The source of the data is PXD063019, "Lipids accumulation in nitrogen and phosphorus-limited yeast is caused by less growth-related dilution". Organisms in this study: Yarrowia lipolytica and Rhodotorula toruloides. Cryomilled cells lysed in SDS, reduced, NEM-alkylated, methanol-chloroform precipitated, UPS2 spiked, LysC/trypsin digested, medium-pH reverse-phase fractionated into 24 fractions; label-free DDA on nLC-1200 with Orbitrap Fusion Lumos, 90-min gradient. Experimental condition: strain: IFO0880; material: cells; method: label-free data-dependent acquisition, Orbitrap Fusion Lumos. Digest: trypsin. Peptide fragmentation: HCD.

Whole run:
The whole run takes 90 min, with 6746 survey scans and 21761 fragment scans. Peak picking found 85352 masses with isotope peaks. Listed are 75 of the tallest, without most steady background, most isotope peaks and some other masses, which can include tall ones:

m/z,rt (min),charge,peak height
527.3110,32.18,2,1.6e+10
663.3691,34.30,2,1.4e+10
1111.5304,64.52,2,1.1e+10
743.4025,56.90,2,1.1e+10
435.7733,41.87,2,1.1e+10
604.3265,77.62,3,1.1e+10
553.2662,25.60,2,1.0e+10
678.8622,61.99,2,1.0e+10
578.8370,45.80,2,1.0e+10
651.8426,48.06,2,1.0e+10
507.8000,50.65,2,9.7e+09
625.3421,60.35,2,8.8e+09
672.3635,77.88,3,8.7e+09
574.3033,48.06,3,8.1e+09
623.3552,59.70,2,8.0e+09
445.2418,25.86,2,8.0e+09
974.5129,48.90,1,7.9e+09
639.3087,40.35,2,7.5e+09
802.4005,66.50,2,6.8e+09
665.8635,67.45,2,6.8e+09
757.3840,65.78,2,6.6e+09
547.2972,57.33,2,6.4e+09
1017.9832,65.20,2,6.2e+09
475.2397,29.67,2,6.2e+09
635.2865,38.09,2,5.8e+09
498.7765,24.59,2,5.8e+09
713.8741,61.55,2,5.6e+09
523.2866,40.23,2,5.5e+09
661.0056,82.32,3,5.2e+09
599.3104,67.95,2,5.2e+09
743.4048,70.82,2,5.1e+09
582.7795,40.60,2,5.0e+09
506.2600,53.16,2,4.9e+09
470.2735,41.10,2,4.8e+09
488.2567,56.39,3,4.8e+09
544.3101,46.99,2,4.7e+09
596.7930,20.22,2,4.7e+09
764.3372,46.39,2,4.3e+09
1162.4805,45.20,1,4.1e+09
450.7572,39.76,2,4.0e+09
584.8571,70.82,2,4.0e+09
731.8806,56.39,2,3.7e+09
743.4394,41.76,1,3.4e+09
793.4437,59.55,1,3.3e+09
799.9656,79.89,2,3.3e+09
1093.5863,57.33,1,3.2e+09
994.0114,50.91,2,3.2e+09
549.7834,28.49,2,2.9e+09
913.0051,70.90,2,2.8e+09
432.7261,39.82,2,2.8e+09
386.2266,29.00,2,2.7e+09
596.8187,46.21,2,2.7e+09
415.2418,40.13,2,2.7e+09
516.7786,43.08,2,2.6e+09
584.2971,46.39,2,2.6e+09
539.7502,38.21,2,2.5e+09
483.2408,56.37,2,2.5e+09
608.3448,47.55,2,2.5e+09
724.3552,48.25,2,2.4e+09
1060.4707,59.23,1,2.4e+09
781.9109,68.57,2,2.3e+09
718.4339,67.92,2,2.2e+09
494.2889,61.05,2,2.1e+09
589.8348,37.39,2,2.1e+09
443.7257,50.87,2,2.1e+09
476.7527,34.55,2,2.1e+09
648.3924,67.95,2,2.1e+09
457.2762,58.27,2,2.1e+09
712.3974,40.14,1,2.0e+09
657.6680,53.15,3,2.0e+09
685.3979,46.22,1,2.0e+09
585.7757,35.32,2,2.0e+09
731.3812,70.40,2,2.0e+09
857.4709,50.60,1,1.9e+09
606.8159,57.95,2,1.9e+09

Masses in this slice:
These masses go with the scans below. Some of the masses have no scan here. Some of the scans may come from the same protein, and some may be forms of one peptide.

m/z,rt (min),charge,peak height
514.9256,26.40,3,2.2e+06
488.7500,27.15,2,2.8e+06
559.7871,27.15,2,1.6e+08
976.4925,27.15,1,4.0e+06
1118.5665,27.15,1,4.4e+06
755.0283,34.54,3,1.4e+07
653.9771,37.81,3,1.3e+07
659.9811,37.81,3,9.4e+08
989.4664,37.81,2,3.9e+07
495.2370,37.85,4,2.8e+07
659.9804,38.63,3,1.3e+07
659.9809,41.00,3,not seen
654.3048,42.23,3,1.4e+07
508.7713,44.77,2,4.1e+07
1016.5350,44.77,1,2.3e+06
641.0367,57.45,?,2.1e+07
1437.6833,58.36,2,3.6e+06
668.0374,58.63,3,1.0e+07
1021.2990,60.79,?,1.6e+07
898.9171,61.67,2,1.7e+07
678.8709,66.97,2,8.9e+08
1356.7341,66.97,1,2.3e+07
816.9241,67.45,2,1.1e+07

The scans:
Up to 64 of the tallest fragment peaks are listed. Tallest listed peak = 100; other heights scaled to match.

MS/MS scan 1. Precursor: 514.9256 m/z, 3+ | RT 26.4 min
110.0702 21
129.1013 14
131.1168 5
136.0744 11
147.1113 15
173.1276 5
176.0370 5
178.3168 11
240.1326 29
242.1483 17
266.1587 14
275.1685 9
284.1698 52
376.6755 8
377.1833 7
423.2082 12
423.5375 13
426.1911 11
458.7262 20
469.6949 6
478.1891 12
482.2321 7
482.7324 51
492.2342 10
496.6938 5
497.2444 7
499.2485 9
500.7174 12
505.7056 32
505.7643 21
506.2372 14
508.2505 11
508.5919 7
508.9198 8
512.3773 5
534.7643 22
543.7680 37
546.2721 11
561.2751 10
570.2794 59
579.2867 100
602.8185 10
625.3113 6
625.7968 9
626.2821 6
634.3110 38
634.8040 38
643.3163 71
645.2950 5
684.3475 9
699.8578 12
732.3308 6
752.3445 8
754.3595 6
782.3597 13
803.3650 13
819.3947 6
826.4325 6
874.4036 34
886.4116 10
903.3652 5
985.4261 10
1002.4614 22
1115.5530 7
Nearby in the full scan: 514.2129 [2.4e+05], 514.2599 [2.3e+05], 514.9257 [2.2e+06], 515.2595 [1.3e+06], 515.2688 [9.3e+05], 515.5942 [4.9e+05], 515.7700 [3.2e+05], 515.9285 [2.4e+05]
Assignments: 110.07 [imm. H]; 129.10 [y1-H2O]; 147.11 [y1]; 240.13 [b3-H2O]; 242.15 [internal-LQ]; 266.16 [y2-H2O]; 284.17 [y2]; 508.25 [y8++]; 508.92 [p-H2O+++]; 534.76 [y9-H2O++]; 543.77 [y9++]; 570.28 [y10-H2O++]; 579.29 [y10++]; 634.31 [y11-H2O++]; 634.80 [y11-NH3++]; 643.32 [y11++]; 699.86 [y12++]
Interpretation: GSLQAASRPEFDHK (0.99)
Protein: DNA mismatch repair protein MSH2 (RHTO0S_01e06964g, A0A061AF63)

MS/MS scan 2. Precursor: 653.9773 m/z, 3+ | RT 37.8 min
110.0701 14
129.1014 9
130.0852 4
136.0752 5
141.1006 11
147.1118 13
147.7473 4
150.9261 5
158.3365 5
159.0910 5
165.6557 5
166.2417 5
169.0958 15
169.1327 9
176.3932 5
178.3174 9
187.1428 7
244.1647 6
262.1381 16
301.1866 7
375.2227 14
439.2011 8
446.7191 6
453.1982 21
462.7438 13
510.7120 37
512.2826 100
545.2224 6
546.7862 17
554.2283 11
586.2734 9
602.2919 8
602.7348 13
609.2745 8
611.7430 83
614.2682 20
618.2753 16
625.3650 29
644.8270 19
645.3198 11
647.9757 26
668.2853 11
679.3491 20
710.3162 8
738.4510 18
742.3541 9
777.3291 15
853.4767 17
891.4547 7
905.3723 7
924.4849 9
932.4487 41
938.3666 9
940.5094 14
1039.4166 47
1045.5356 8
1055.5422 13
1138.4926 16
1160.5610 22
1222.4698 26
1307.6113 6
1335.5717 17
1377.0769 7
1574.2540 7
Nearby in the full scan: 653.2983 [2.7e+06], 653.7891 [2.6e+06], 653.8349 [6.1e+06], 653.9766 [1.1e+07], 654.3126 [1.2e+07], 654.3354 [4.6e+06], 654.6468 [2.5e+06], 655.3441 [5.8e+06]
Assignments: 110.07 [imm. H]; 129.10 [y1-H2O]; 130.09 [y1-NH3]; 136.08 [imm. Y]; 147.11 [y1]; 244.16 [y2]; 301.19 [y3]; 453.20 [b7++]; 510.71 [b8++]; 512.28 [y5]; 545.22 [b9-H2O++]; 554.23 [b9++]; 586.27 [a5]; 602.73 [b10-H2O++]; 611.74 [b10++]; 614.27 [b5]; 625.37 [y6]; 647.98 [p-H2O+++]; 668.29 [b11++]; 738.45 [y7]; 742.35 [y13++]; 777.33 [b6]; 853.48 [y8]; 940.51 [y9]; 1055.54 [y10]; 1222.47 [b10]; 1335.57 [b11]
Interpretation: (-18.01)-EEVHHYQDSDLLPNGPK (0.65) / none of these (0.35)
Protein: Pyruvate dehydrogenase E1 component subunit alpha (RHTO0S_18e00540g, A0A061BKJ2), if the peptide is right

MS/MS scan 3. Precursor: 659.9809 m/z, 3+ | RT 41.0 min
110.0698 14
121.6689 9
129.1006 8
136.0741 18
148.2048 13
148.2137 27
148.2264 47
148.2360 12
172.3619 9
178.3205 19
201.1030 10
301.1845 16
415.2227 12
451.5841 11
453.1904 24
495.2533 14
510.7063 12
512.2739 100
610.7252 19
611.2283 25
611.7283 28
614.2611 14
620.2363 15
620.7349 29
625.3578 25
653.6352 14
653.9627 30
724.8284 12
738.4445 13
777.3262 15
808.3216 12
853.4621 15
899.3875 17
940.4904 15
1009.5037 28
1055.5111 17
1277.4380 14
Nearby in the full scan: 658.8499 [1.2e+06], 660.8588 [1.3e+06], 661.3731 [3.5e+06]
Assignments: 110.07 [imm. H]; 129.10 [y1-H2O]; 136.07 [imm. Y]; 301.18 [y3]; 415.22 [y4]; 453.19 [b7-H2O++]; 495.25 [y5-NH3]; 510.71 [b8-H2O++]; 512.27 [y5]; 611.73 [b10-H2O++]; 614.26 [b5-H2O]; 620.73 [b10++]; 625.36 [y6]; 653.96 [p-H2O+++]; 738.44 [y7]; 777.33 [b6-H2O]; 853.46 [y8]; 940.49 [y9]; 1055.51 [y10]
Interpretation: EEVHHYQDSDLLPNGPK (0.90)
Protein: Pyruvate dehydrogenase E1 component subunit alpha (RHTO0S_18e00540g, A0A061BKJ2)

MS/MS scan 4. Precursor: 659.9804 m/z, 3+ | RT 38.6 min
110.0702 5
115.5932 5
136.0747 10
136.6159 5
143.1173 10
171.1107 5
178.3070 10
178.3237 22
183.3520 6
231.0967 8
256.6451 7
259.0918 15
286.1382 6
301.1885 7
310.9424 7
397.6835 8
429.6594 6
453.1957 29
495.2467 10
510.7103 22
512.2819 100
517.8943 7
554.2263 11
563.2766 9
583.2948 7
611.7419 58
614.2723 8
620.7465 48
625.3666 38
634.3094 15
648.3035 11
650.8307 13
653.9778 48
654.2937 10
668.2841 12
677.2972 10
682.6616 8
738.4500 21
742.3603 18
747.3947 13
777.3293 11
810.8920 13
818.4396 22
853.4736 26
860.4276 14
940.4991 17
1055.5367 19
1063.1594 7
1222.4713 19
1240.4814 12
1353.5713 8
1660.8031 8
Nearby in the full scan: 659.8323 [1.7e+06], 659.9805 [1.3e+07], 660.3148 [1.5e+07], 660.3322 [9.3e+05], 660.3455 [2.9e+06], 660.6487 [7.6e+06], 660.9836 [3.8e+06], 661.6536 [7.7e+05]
The same precursor as scan 3, but 2 min earlier. The peaks in common include that scan's b10++, y3, y5, y6, y7 and y8.
Assignments: 110.07 [imm. H]; 136.07 [imm. Y]; 231.10 [a2]; 256.65 [y5++]; 259.09 [b2]; 301.19 [y3]; 453.20 [b7-H2O++]; 510.71 [b8-H2O++]; 512.28 [y5]; 554.23 [b9-H2O++]; 583.29 [y11-H2O++]; 611.74 [b10-H2O++]; 614.27 [b5-H2O]; 620.75 [b10++]; 625.37 [y6]; 653.98 [p-H2O+++]; 668.28 [b11-H2O++]; 738.45 [y7]; 742.36 [y13++]; 777.33 [b6-H2O]; 810.89 [y14++]; 853.47 [y8]; 860.43 [y15++]; 1055.54 [y10]; 1222.47 [b10-H2O]; 1240.48 [b10]; 1353.57 [b11]
Interpretation: EEVHHYQDSDLLPNGPK (0.99)
Protein: Pyruvate dehydrogenase E1 component subunit alpha (RHTO0S_18e00540g, A0A061BKJ2)

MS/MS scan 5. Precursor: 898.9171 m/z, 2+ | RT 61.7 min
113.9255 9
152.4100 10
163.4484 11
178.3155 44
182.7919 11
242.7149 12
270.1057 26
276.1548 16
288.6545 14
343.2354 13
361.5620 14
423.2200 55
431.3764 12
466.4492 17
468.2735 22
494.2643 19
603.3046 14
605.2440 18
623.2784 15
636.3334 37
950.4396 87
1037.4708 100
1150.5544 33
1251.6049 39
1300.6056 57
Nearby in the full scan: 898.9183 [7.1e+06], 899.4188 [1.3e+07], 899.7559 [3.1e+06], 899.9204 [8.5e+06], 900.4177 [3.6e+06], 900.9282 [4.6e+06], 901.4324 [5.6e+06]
Assignments: 950.44 [y8]; 1037.47 [y9]; 1150.55 [y10]; 1251.60 [y11]
Interpretation: MVDEATLSPSFNMAQR (0.90)
Protein: BY PROTMAP: gi|647403223|emb|CDR49365.1| RHTO0S26e00276g1_1 [Rhodosporidium toruloides] (FGENESH: predicted gene_4.141, A0A0K3C9R7)

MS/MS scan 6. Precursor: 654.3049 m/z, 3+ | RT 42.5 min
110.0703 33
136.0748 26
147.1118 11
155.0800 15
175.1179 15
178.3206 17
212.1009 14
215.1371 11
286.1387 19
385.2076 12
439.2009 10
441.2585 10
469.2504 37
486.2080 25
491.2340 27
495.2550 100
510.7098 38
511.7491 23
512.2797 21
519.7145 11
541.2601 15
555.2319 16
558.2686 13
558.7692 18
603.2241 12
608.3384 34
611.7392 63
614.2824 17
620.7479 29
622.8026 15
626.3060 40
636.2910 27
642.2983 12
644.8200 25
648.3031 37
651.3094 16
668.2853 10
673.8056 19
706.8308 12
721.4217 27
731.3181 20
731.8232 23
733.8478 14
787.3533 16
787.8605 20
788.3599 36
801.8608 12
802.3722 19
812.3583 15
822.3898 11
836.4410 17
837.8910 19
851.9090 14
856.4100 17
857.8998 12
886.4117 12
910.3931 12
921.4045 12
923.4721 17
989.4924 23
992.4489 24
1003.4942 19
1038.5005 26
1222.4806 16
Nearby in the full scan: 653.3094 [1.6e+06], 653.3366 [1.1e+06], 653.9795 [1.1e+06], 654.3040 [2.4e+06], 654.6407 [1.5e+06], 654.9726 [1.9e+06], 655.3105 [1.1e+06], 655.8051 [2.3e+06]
Against scan 4, the neutral mass is about 17.03 Da lighter. Shared peaks include that scan's b10++. Moved by the same mass: scan 4's y5 to 495.26, y6 to 608.34, y7 to 721.42, y8 to 836.44, y10 to 1038.50.
Assignments: 110.07 [imm. H]; 136.07 [imm. Y]; 147.11 [y1]; 155.08 [internal-GP]; 495.26 [y5]; 510.71 [b8-H2O++]; 519.71 [b8++]; 608.34 [y6]; 611.74 [b10-H2O++]; 620.75 [b10++]; 648.30 [p-H2O+++]; 668.29 [b11-H2O++]; 721.42 [y7]; 733.85 [y13++]; 802.37 [y14++]; 836.44 [y8]; 851.91 [y15++]; 923.47 [y9]; 1038.50 [y10]; 1222.48 [b10-H2O]
Interpretation: EEVHHYQDSDLLPN(-17.03)GPK (0.70) / none of these (0.30)
Protein: Pyruvate dehydrogenase E1 component subunit alpha (RHTO0S_18e00540g, A0A061BKJ2), if the peptide is right

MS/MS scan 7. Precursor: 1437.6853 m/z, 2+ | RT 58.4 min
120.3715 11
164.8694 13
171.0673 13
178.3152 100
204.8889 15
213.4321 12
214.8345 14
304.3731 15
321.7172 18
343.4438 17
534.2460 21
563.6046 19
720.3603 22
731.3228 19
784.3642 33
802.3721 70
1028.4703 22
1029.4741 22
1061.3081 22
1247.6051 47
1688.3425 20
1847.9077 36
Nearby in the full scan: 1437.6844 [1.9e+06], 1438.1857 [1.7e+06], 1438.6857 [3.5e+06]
Assignments: 534.25 [y4]; 720.36 [y6]; 731.32 [b8]; 784.36 [b9-H2O]; 802.37 [b9]; 1028.47 [b11]; 1029.47 [b11 iso1]; 1247.61 [y11]
Interpretation: AGSPAFEAAPEPATQTTPSTEISVETER (0.60) / none of these (0.40)
Protein: FGENESH: predicted gene_9.247 protein (FGENESH: predicted gene_9.247, A0A0K3CKQ9), if the peptide is right

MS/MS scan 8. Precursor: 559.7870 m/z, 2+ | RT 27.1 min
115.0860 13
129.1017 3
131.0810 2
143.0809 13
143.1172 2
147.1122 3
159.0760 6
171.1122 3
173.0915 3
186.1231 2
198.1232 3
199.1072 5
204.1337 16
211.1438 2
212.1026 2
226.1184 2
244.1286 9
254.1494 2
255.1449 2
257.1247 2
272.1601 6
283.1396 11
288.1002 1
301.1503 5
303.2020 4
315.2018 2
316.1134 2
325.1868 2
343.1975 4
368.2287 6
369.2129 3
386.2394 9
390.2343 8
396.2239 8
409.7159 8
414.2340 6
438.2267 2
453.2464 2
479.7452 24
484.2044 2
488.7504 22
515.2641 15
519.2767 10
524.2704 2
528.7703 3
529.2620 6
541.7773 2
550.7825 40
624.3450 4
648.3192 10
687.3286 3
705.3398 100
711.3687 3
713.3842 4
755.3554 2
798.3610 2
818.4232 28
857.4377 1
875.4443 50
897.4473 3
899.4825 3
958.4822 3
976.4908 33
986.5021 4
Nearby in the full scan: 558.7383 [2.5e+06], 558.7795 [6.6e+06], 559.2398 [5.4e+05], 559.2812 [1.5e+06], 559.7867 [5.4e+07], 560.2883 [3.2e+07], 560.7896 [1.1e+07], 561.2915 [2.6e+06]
Assignments: 115.09 [a2]; 129.10 [y1-H2O]; 131.08 [internal-TG-CO]; 143.08 [b2]; 143.12 [internal-GL-CO]; 147.11 [y1]; 159.08 [internal-TG]; 171.11 [internal-GL]; 173.09 [internal-AT]; 186.12 [y2-H2O]; 204.13 [y2]; 226.12 [b3-H2O]; 244.13 [b3]; 254.15 [internal-TGL-H2O]; 272.16 [internal-TGL]; 283.14 [b4-H2O]; 301.15 [b4]; 303.20 [y3]; 316.11 [internal-GEE]; 343.20 [internal-ATGL]; 386.24 [a5]; 390.23 [y4]; 396.22 [b5-H2O]; 409.72 [y8++]; 414.23 [b5]; 438.23 [y9++]; 453.25 [b6-H2O]; 479.75 [y10-H2O++]; 488.75 [y10++]; 515.26 [y11-H2O++]; 519.28 [y5]; 524.27 [y11++]; 550.78 [p-H2O++]; 648.32 [y6]; 687.33 [y7-H2O]; 705.34 [y7]; 798.36 [b9-H2O]; 818.42 [y8]; 857.44 [y9-H2O]; 875.44 [y9]; 958.48 [y10-H2O]; 976.49 [y10]
Interpretation: AATGLGEESVGK (0.99)
Protein: BY PROTMAP: gi|472582038|gb|EMS19740.1| phenazine biosynthesis PhzC/PhzF family protein [Rhodosporidium toruloides NP11] gi|647394371|emb|CDR35600.1| RHTO0S01e02982g1_1 [Rhodosporidium toruloides] (FGENESH: predicted gene_10.225, A0A0K3CLE8)

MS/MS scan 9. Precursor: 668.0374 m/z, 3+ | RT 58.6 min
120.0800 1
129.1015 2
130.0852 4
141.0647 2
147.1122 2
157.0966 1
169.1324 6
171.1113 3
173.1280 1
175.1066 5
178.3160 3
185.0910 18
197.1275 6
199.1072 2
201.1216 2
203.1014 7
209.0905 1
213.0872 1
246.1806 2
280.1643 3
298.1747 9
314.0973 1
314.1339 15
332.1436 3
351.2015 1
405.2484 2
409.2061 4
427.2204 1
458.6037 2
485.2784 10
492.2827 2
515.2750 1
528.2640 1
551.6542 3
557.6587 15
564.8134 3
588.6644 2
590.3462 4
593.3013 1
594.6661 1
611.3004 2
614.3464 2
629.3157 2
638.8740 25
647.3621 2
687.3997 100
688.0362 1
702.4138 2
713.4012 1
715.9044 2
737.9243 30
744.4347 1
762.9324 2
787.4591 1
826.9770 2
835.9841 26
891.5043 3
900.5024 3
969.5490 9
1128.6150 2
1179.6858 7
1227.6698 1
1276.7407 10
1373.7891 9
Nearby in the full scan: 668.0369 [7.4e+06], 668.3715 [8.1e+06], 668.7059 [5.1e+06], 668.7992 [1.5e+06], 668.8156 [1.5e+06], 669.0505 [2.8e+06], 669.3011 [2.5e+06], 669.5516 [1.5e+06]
Assignments: 129.10 [y1-H2O]; 130.09 [y1-NH3]; 147.11 [y1]; 169.13 [internal-PV-CO]; 171.11 [internal-TP-CO]; 173.13 [y3++]; 175.11 [a2]; 185.09 [b2-H2O]; 197.13 [internal-PV]; 199.11 [internal-TP]; 201.12 [internal-VT]; 203.10 [b2]; 246.18 [y2]; 280.16 [internal-PVT-H2O]; 298.17 [internal-PVT]; 314.13 [b3-H2O]; 332.14 [b3]; 405.25 [internal-PPPL]; 427.22 [internal-TEPV]; 485.28 [y8++]; 492.28 [internal-PVTPP]; 528.26 [b5]; 557.66 [y15+++]; 590.35 [y10++]; 611.30 [b6-H2O]; 629.32 [b6]; 638.87 [y11++]; 687.40 [y12++]; 737.92 [y13++]; 744.43 [y6]; 787.46 [y14++]; 826.98 [y15-H2O++]; 835.98 [y15++]; 891.50 [y16-H2O++]; 900.50 [y16++]; 969.55 [y8]; 1179.69 [y10]; 1276.74 [y11]; 1373.79 [y12]
Interpretation: TTEPVTPPPLPQHYVVVK (0.99)
Protein: FGENESH: predicted gene_9.247 protein (FGENESH: predicted gene_9.247, A0A0K3CKQ9)

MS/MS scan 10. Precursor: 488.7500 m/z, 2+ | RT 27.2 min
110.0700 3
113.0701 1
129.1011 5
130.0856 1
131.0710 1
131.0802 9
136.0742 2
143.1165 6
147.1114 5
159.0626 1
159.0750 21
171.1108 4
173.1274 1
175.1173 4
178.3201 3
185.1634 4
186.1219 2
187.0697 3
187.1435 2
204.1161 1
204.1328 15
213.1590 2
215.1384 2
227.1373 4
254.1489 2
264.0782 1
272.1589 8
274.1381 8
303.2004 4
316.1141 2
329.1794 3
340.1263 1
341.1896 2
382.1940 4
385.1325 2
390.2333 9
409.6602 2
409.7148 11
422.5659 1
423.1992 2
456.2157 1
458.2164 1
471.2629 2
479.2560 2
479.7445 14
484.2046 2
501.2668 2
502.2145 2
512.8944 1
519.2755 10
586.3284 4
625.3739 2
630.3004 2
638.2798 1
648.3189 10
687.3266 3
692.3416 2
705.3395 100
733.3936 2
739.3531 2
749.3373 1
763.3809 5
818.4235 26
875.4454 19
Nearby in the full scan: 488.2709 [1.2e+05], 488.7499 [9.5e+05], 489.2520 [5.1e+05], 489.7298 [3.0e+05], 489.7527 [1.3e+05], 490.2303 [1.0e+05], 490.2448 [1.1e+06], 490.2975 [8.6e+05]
Against scan 8, this peptide measures about 142.07 Da lighter. The two peak together, so the shorter may have broken off the longer in the ion source. Shared peaks include that scan's y3, y4, y5, y6, y7, y8, y8++ and y9. Moved by the same mass: scan 8's b4 to 159.08 (b2 here), b5 to 272.16 (b3 here).
Assignments: 129.10 [y1-H2O]; 130.09 [y1-NH3]; 131.08 [a2]; 143.12 [internal-GL-CO]; 147.11 [y1]; 159.08 [b2]; 171.11 [internal-GL]; 186.12 [y2-H2O]; 187.07 [internal-GE]; 204.13 [y2]; 254.15 [b3-H2O]; 272.16 [b3]; 303.20 [y3]; 316.11 [internal-GEE]; 329.18 [b4]; 390.23 [y4]; 409.71 [y8++]; 458.22 [b5]; 479.74 [p-H2O++]; 501.27 [y5-H2O]; 519.28 [y5]; 630.30 [y6-H2O]; 648.32 [y6]; 687.33 [y7-H2O]; 705.34 [y7]; 818.42 [y8]; 875.45 [y9]
Interpretation: TGLGEESVGK (0.99)
Protein: BY PROTMAP: gi|472582038|gb|EMS19740.1| phenazine biosynthesis PhzC/PhzF family protein [Rhodosporidium toruloides NP11] gi|647394371|emb|CDR35600.1| RHTO0S01e02982g1_1 [Rhodosporidium toruloides] (FGENESH: predicted gene_10.225, A0A0K3CLE8)

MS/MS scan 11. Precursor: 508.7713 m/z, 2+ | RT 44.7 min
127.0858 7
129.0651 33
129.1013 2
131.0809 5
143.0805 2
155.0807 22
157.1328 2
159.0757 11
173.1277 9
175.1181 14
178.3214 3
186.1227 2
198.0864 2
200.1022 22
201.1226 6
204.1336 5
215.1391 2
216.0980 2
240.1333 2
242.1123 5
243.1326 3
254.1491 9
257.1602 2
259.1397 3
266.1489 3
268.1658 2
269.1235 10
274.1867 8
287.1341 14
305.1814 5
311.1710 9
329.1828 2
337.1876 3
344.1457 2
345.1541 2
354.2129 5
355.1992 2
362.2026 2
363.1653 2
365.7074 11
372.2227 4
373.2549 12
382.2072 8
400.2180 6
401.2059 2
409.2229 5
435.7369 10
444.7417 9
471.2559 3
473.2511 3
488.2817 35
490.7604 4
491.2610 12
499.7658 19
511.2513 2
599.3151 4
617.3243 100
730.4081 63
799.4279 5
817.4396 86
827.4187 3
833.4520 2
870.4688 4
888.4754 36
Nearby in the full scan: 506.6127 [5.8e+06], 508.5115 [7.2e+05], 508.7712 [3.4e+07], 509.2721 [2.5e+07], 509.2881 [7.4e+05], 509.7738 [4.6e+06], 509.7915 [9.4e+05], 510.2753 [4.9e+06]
Assignments: 129.07 [b2]; 131.08 [internal-AS-CO]; 143.08 [internal-AA]; 159.08 [internal-AS]; 173.13 [internal-SL-CO]; 175.12 [y1]; 200.10 [b3]; 201.12 [internal-SL]; 215.14 [internal-LE-CO]; 243.13 [internal-LE]; 257.16 [y2-NH3]; 259.14 [a4]; 269.12 [b4-H2O]; 274.19 [y2]; 287.13 [b4]; 344.15 [internal-EDV]; 365.71 [y6++]; 372.22 [a5]; 373.25 [y3]; 382.21 [b5-H2O]; 400.22 [b5]; 409.22 [y7++]; 435.74 [y8-H2O++]; 444.74 [y8++]; 471.26 [y4-NH3]; 488.28 [y4]; 499.77 [p-H2O++]; 511.25 [b6-H2O]; 599.32 [y5-H2O]; 617.32 [y5]; 730.41 [y6]; 799.43 [y7-H2O]; 817.44 [y7]; 870.47 [y8-H2O]; 888.48 [y8]
Interpretation: GAASLEDVVR (0.99)
Protein: DNA mismatch repair protein MSH2 (RHTO0S_01e06964g, A0A061AF63)

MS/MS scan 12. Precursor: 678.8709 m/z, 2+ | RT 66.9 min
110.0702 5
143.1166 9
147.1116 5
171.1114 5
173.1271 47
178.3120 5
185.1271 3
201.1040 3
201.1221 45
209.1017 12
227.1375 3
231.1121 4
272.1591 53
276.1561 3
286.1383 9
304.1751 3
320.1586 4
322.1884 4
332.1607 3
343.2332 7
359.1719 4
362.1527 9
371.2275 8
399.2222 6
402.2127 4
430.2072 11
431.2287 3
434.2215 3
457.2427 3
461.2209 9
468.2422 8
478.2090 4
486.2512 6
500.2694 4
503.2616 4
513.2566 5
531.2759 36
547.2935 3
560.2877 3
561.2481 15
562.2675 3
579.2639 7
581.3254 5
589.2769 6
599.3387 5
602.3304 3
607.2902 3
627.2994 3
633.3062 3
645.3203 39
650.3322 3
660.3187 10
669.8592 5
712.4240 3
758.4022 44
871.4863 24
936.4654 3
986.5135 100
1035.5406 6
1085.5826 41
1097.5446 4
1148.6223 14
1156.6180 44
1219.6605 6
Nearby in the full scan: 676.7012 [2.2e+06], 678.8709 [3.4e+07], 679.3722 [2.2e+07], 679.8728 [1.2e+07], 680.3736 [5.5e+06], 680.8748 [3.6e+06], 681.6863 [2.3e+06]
Assignments: 143.12 [internal-AV-CO]; 147.11 [y1]; 171.11 [internal-AV]; 173.13 [a2]; 185.13 [internal-LA]; 201.12 [b2]; 272.16 [b3]; 276.16 [y2]; 286.14 [internal-AVD]; 343.23 [a4]; 371.23 [b4]; 399.22 [internal-LAVD]; 434.22 [y4]; 468.24 [b5-H2O]; 486.25 [b5]; 531.28 [y5]; 581.33 [b6-H2O]; 599.34 [b6]; 627.30 [y6-H2O]; 645.32 [y6]; 669.86 [p-H2O++]; 712.42 [b7]; 758.40 [y7]; 871.49 [y8]; 986.51 [y9]; 1085.58 [y10]; 1156.62 [y11]
Interpretation: SLAVDLLNPSAEK (0.99)
Protein: 40S ribosomal protein S27 (AAT19DRAFT_14937, A0A2T0A997)
Probably mixed in: HALVDMSTIELK/2 at m/z 678.86, with 209.10 [b2]; 322.19 [b3]; 936.47 [y8]; 1035.54 [y9]; 1148.62 [y10]; 1219.66 [y11]

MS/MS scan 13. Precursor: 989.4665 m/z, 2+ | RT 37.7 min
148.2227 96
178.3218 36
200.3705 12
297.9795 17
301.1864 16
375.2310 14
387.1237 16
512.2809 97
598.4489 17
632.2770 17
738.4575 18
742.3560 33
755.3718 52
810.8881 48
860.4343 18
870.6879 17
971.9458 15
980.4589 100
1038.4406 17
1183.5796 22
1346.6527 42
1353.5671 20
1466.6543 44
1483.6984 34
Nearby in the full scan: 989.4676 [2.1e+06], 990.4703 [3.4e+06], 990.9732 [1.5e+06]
Same neutral mass as scan 4, at another charge. The peaks in common include scan 4's b11, y3, y5, y7, y13++, y14++ and y15++.
Assignments: 301.19 [y3]; 512.28 [y5]; 632.28 [b5]; 738.46 [y7]; 742.36 [y13++]; 810.89 [y14++]; 860.43 [y15++]; 980.46 [p-H2O++]; 1038.44 [b8]; 1183.58 [y11]; 1346.65 [y12]; 1353.57 [b11]; 1466.65 [b12]; 1483.70 [y13]
Interpretation: EEVHHYQDSDLLPNGPK (0.99)
Protein: Pyruvate dehydrogenase E1 component subunit alpha (RHTO0S_18e00540g, A0A061BKJ2)

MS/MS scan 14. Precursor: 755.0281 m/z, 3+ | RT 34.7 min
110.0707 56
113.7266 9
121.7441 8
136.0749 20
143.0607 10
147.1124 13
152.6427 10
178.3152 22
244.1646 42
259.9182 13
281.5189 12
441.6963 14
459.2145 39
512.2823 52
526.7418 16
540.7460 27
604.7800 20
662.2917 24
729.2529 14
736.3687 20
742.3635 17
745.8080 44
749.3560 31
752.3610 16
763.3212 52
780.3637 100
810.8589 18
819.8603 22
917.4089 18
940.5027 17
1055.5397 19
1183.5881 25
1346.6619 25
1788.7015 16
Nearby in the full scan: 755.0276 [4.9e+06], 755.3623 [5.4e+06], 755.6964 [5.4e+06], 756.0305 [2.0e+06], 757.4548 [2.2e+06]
Against scan 3, the neutral mass is about 285.14 Da heavier. Shared peaks include that scan's y5 and y9. Moved by the same mass, divided by the ion's charge: that scan's b10++ to 763.32 (b12++ here).
Assignments: 110.07 [imm. H]; 136.07 [imm. Y]; 147.11 [y1]; 244.16 [y2]; 459.21 [b7++]; 512.28 [y5]; 540.75 [b8++]; 604.78 [b9++]; 662.29 [b10++]; 742.36 [y13++]; 749.36 [p-NH3+++]; 763.32 [b12++]; 780.36 [b6]; 810.86 [b13-H2O++]; 819.86 [b13++]; 917.41 [b7]; 940.50 [y9]; 1055.54 [y10]; 1183.59 [y11]; 1346.66 [y12]
Interpretation: EREEVHHYQDSDLLPNGPK (0.99)
Protein: Pyruvate dehydrogenase E1 component subunit alpha (RHTO0S_18e00540g, A0A061BKJ2)

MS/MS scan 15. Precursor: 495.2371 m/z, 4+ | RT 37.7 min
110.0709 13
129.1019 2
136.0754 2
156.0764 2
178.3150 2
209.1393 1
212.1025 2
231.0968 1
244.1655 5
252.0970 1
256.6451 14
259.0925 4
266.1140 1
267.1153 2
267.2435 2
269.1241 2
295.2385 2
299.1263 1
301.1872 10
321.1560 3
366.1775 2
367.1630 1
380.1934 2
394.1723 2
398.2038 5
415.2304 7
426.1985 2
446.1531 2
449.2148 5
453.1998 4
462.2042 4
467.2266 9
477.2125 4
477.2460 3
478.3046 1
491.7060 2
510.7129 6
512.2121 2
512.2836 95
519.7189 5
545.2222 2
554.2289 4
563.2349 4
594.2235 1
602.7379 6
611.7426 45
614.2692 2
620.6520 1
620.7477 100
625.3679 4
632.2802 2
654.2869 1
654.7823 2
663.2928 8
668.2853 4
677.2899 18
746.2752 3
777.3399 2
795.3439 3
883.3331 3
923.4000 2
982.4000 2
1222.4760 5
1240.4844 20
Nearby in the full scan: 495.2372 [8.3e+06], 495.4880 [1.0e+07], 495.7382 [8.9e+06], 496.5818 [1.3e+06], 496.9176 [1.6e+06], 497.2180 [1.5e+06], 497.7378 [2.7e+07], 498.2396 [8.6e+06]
The same neutral mass as scan 4, in a different charge state. Shared peaks include scan 4's b2, b10, b10++, y3, y5, y5++ and y6.
Assignments: 110.07 [imm. H]; 129.10 [y1-H2O]; 136.08 [imm. Y]; 212.10 [internal-PN]; 231.10 [a2]; 244.17 [y2]; 256.65 [y5++]; 259.09 [b2]; 269.12 [internal-PNG]; 301.19 [y3]; 366.18 [internal-EVH]; 398.20 [y4-NH3]; 415.23 [y4]; 446.15 [internal-QDSD]; 453.20 [b7-H2O++]; 462.20 [b7++]; 477.21 [b4-H2O]; 510.71 [b8-H2O++]; 512.28 [y5]; 519.72 [b8++]; 554.23 [b9-H2O++]; 563.23 [b9++]; 611.74 [b10-H2O++]; 614.27 [b5-H2O]; 620.75 [b10++]; 625.37 [y6]; 632.28 [b5]; 668.29 [b11-H2O++]; 677.29 [b11++]; 777.34 [b6-H2O]; 795.34 [b6]; 923.40 [b7]; 1222.48 [b10-H2O]; 1240.48 [b10]
Interpretation: EEVHHYQDSDLLPNGPK (0.99)
Protein: Pyruvate dehydrogenase E1 component subunit alpha (RHTO0S_18e00540g, A0A061BKJ2)

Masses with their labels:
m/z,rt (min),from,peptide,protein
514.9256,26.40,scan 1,GSLQAASRPEFDHK,DNA mismatch repair protein MSH2 (A0A061AF63)
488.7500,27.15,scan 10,TGLGEESVGK,BY PROTMAP: gi|472582038|gb|EMS19740.1| phenazine biosynthesis PhzC/PhzF family protein [Rhodosporidium toruloides NP11] gi|647394371|emb|CDR35600.1| RHTO0S01e02982g1_1 [Rhodosporidium toruloides] (A0A0K3CLE8)
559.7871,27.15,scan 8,AATGLGEESVGK,BY PROTMAP: gi|472582038|gb|EMS19740.1| phenazine biosynthesis PhzC/PhzF family protein [Rhodosporidium toruloides NP11] gi|647394371|emb|CDR35600.1| RHTO0S01e02982g1_1 [Rhodosporidium toruloides] (A0A0K3CLE8)
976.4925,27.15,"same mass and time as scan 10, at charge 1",TGLGEESVGK,BY PROTMAP: gi|472582038|gb|EMS19740.1| phenazine biosynthesis PhzC/PhzF family protein [Rhodosporidium toruloides NP11] gi|647394371|emb|CDR35600.1| RHTO0S01e02982g1_1 [Rhodosporidium toruloides] (A0A0K3CLE8)
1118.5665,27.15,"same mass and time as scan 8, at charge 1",AATGLGEESVGK,BY PROTMAP: gi|472582038|gb|EMS19740.1| phenazine biosynthesis PhzC/PhzF family protein [Rhodosporidium toruloides NP11] gi|647394371|emb|CDR35600.1| RHTO0S01e02982g1_1 [Rhodosporidium toruloides] (A0A0K3CLE8)
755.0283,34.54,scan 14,EREEVHHYQDSDLLPNGPK,Pyruvate dehydrogenase E1 component subunit alpha (A0A061BKJ2)
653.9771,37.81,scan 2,(-18.01)-EEVHHYQDSDLLPNGPK (uncertain),"Pyruvate dehydrogenase E1 component subunit alpha (A0A061BKJ2), if the peptide is right"
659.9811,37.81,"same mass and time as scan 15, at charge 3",EEVHHYQDSDLLPNGPK,Pyruvate dehydrogenase E1 component subunit alpha (A0A061BKJ2)
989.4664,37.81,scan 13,EEVHHYQDSDLLPNGPK,Pyruvate dehydrogenase E1 component subunit alpha (A0A061BKJ2)
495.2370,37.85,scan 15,EEVHHYQDSDLLPNGPK,Pyruvate dehydrogenase E1 component subunit alpha (A0A061BKJ2)
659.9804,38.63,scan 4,EEVHHYQDSDLLPNGPK,Pyruvate dehydrogenase E1 component subunit alpha (A0A061BKJ2)
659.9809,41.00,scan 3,EEVHHYQDSDLLPNGPK,Pyruvate dehydrogenase E1 component subunit alpha (A0A061BKJ2)
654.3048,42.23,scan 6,EEVHHYQDSDLLPN(-17.03)GPK (uncertain),"Pyruvate dehydrogenase E1 component subunit alpha (A0A061BKJ2), if the peptide is right"
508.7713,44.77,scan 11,GAASLEDVVR,DNA mismatch repair protein MSH2 (A0A061AF63)
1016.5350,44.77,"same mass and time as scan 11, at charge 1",GAASLEDVVR,DNA mismatch repair protein MSH2 (A0A061AF63)
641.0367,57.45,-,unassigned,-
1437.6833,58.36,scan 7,AGSPAFEAAPEPATQTTPSTEISVETER (uncertain),"FGENESH: predicted gene_9.247 protein (A0A0K3CKQ9), if the peptide is right"
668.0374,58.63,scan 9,TTEPVTPPPLPQHYVVVK,FGENESH: predicted gene_9.247 protein (A0A0K3CKQ9)
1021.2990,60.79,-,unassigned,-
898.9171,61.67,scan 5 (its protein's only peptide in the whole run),MVDEATLSPSFNMAQR,BY PROTMAP: gi|647403223|emb|CDR49365.1| RHTO0S26e00276g1_1 [Rhodosporidium toruloides] (A0A0K3C9R7) (rests on one peptide)
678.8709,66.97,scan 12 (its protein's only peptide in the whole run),SLAVDLLNPSAEK,40S ribosomal protein S27 (A0A2T0A997) (rests on one peptide)
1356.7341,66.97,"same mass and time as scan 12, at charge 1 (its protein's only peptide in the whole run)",SLAVDLLNPSAEK,40S ribosomal protein S27 (A0A2T0A997) (rests on one peptide)
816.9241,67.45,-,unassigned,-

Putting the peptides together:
- Scans 1 and 11: 2 peptides of DNA mismatch repair protein MSH2 (RHTO0S_01e06964g, A0A061AF63). These scans cover residues 255-268 and 403-412 of its 986 residues.
- Scans 3, 4, 13, 14 and 15: 2 peptides of Pyruvate dehydrogenase E1 component subunit alpha (RHTO0S_18e00540g, A0A061BKJ2). These scans cover residues 394-412 of its 429 residues. Scans 2 and 6 may belong here too.
- Scans 8 and 10: 2 peptides of BY PROTMAP: gi|472582038|gb|EMS19740.1| phenazine biosynthesis PhzC/PhzF family protein [Rhodosporidium toruloides NP11] gi|647394371|emb|CDR35600.1| RHTO0S01e02982g1_1 [Rhodosporidium toruloides] (FGENESH: predicted gene_10.225, A0A0K3CLE8). These scans cover residues 163-174 of its 314 residues.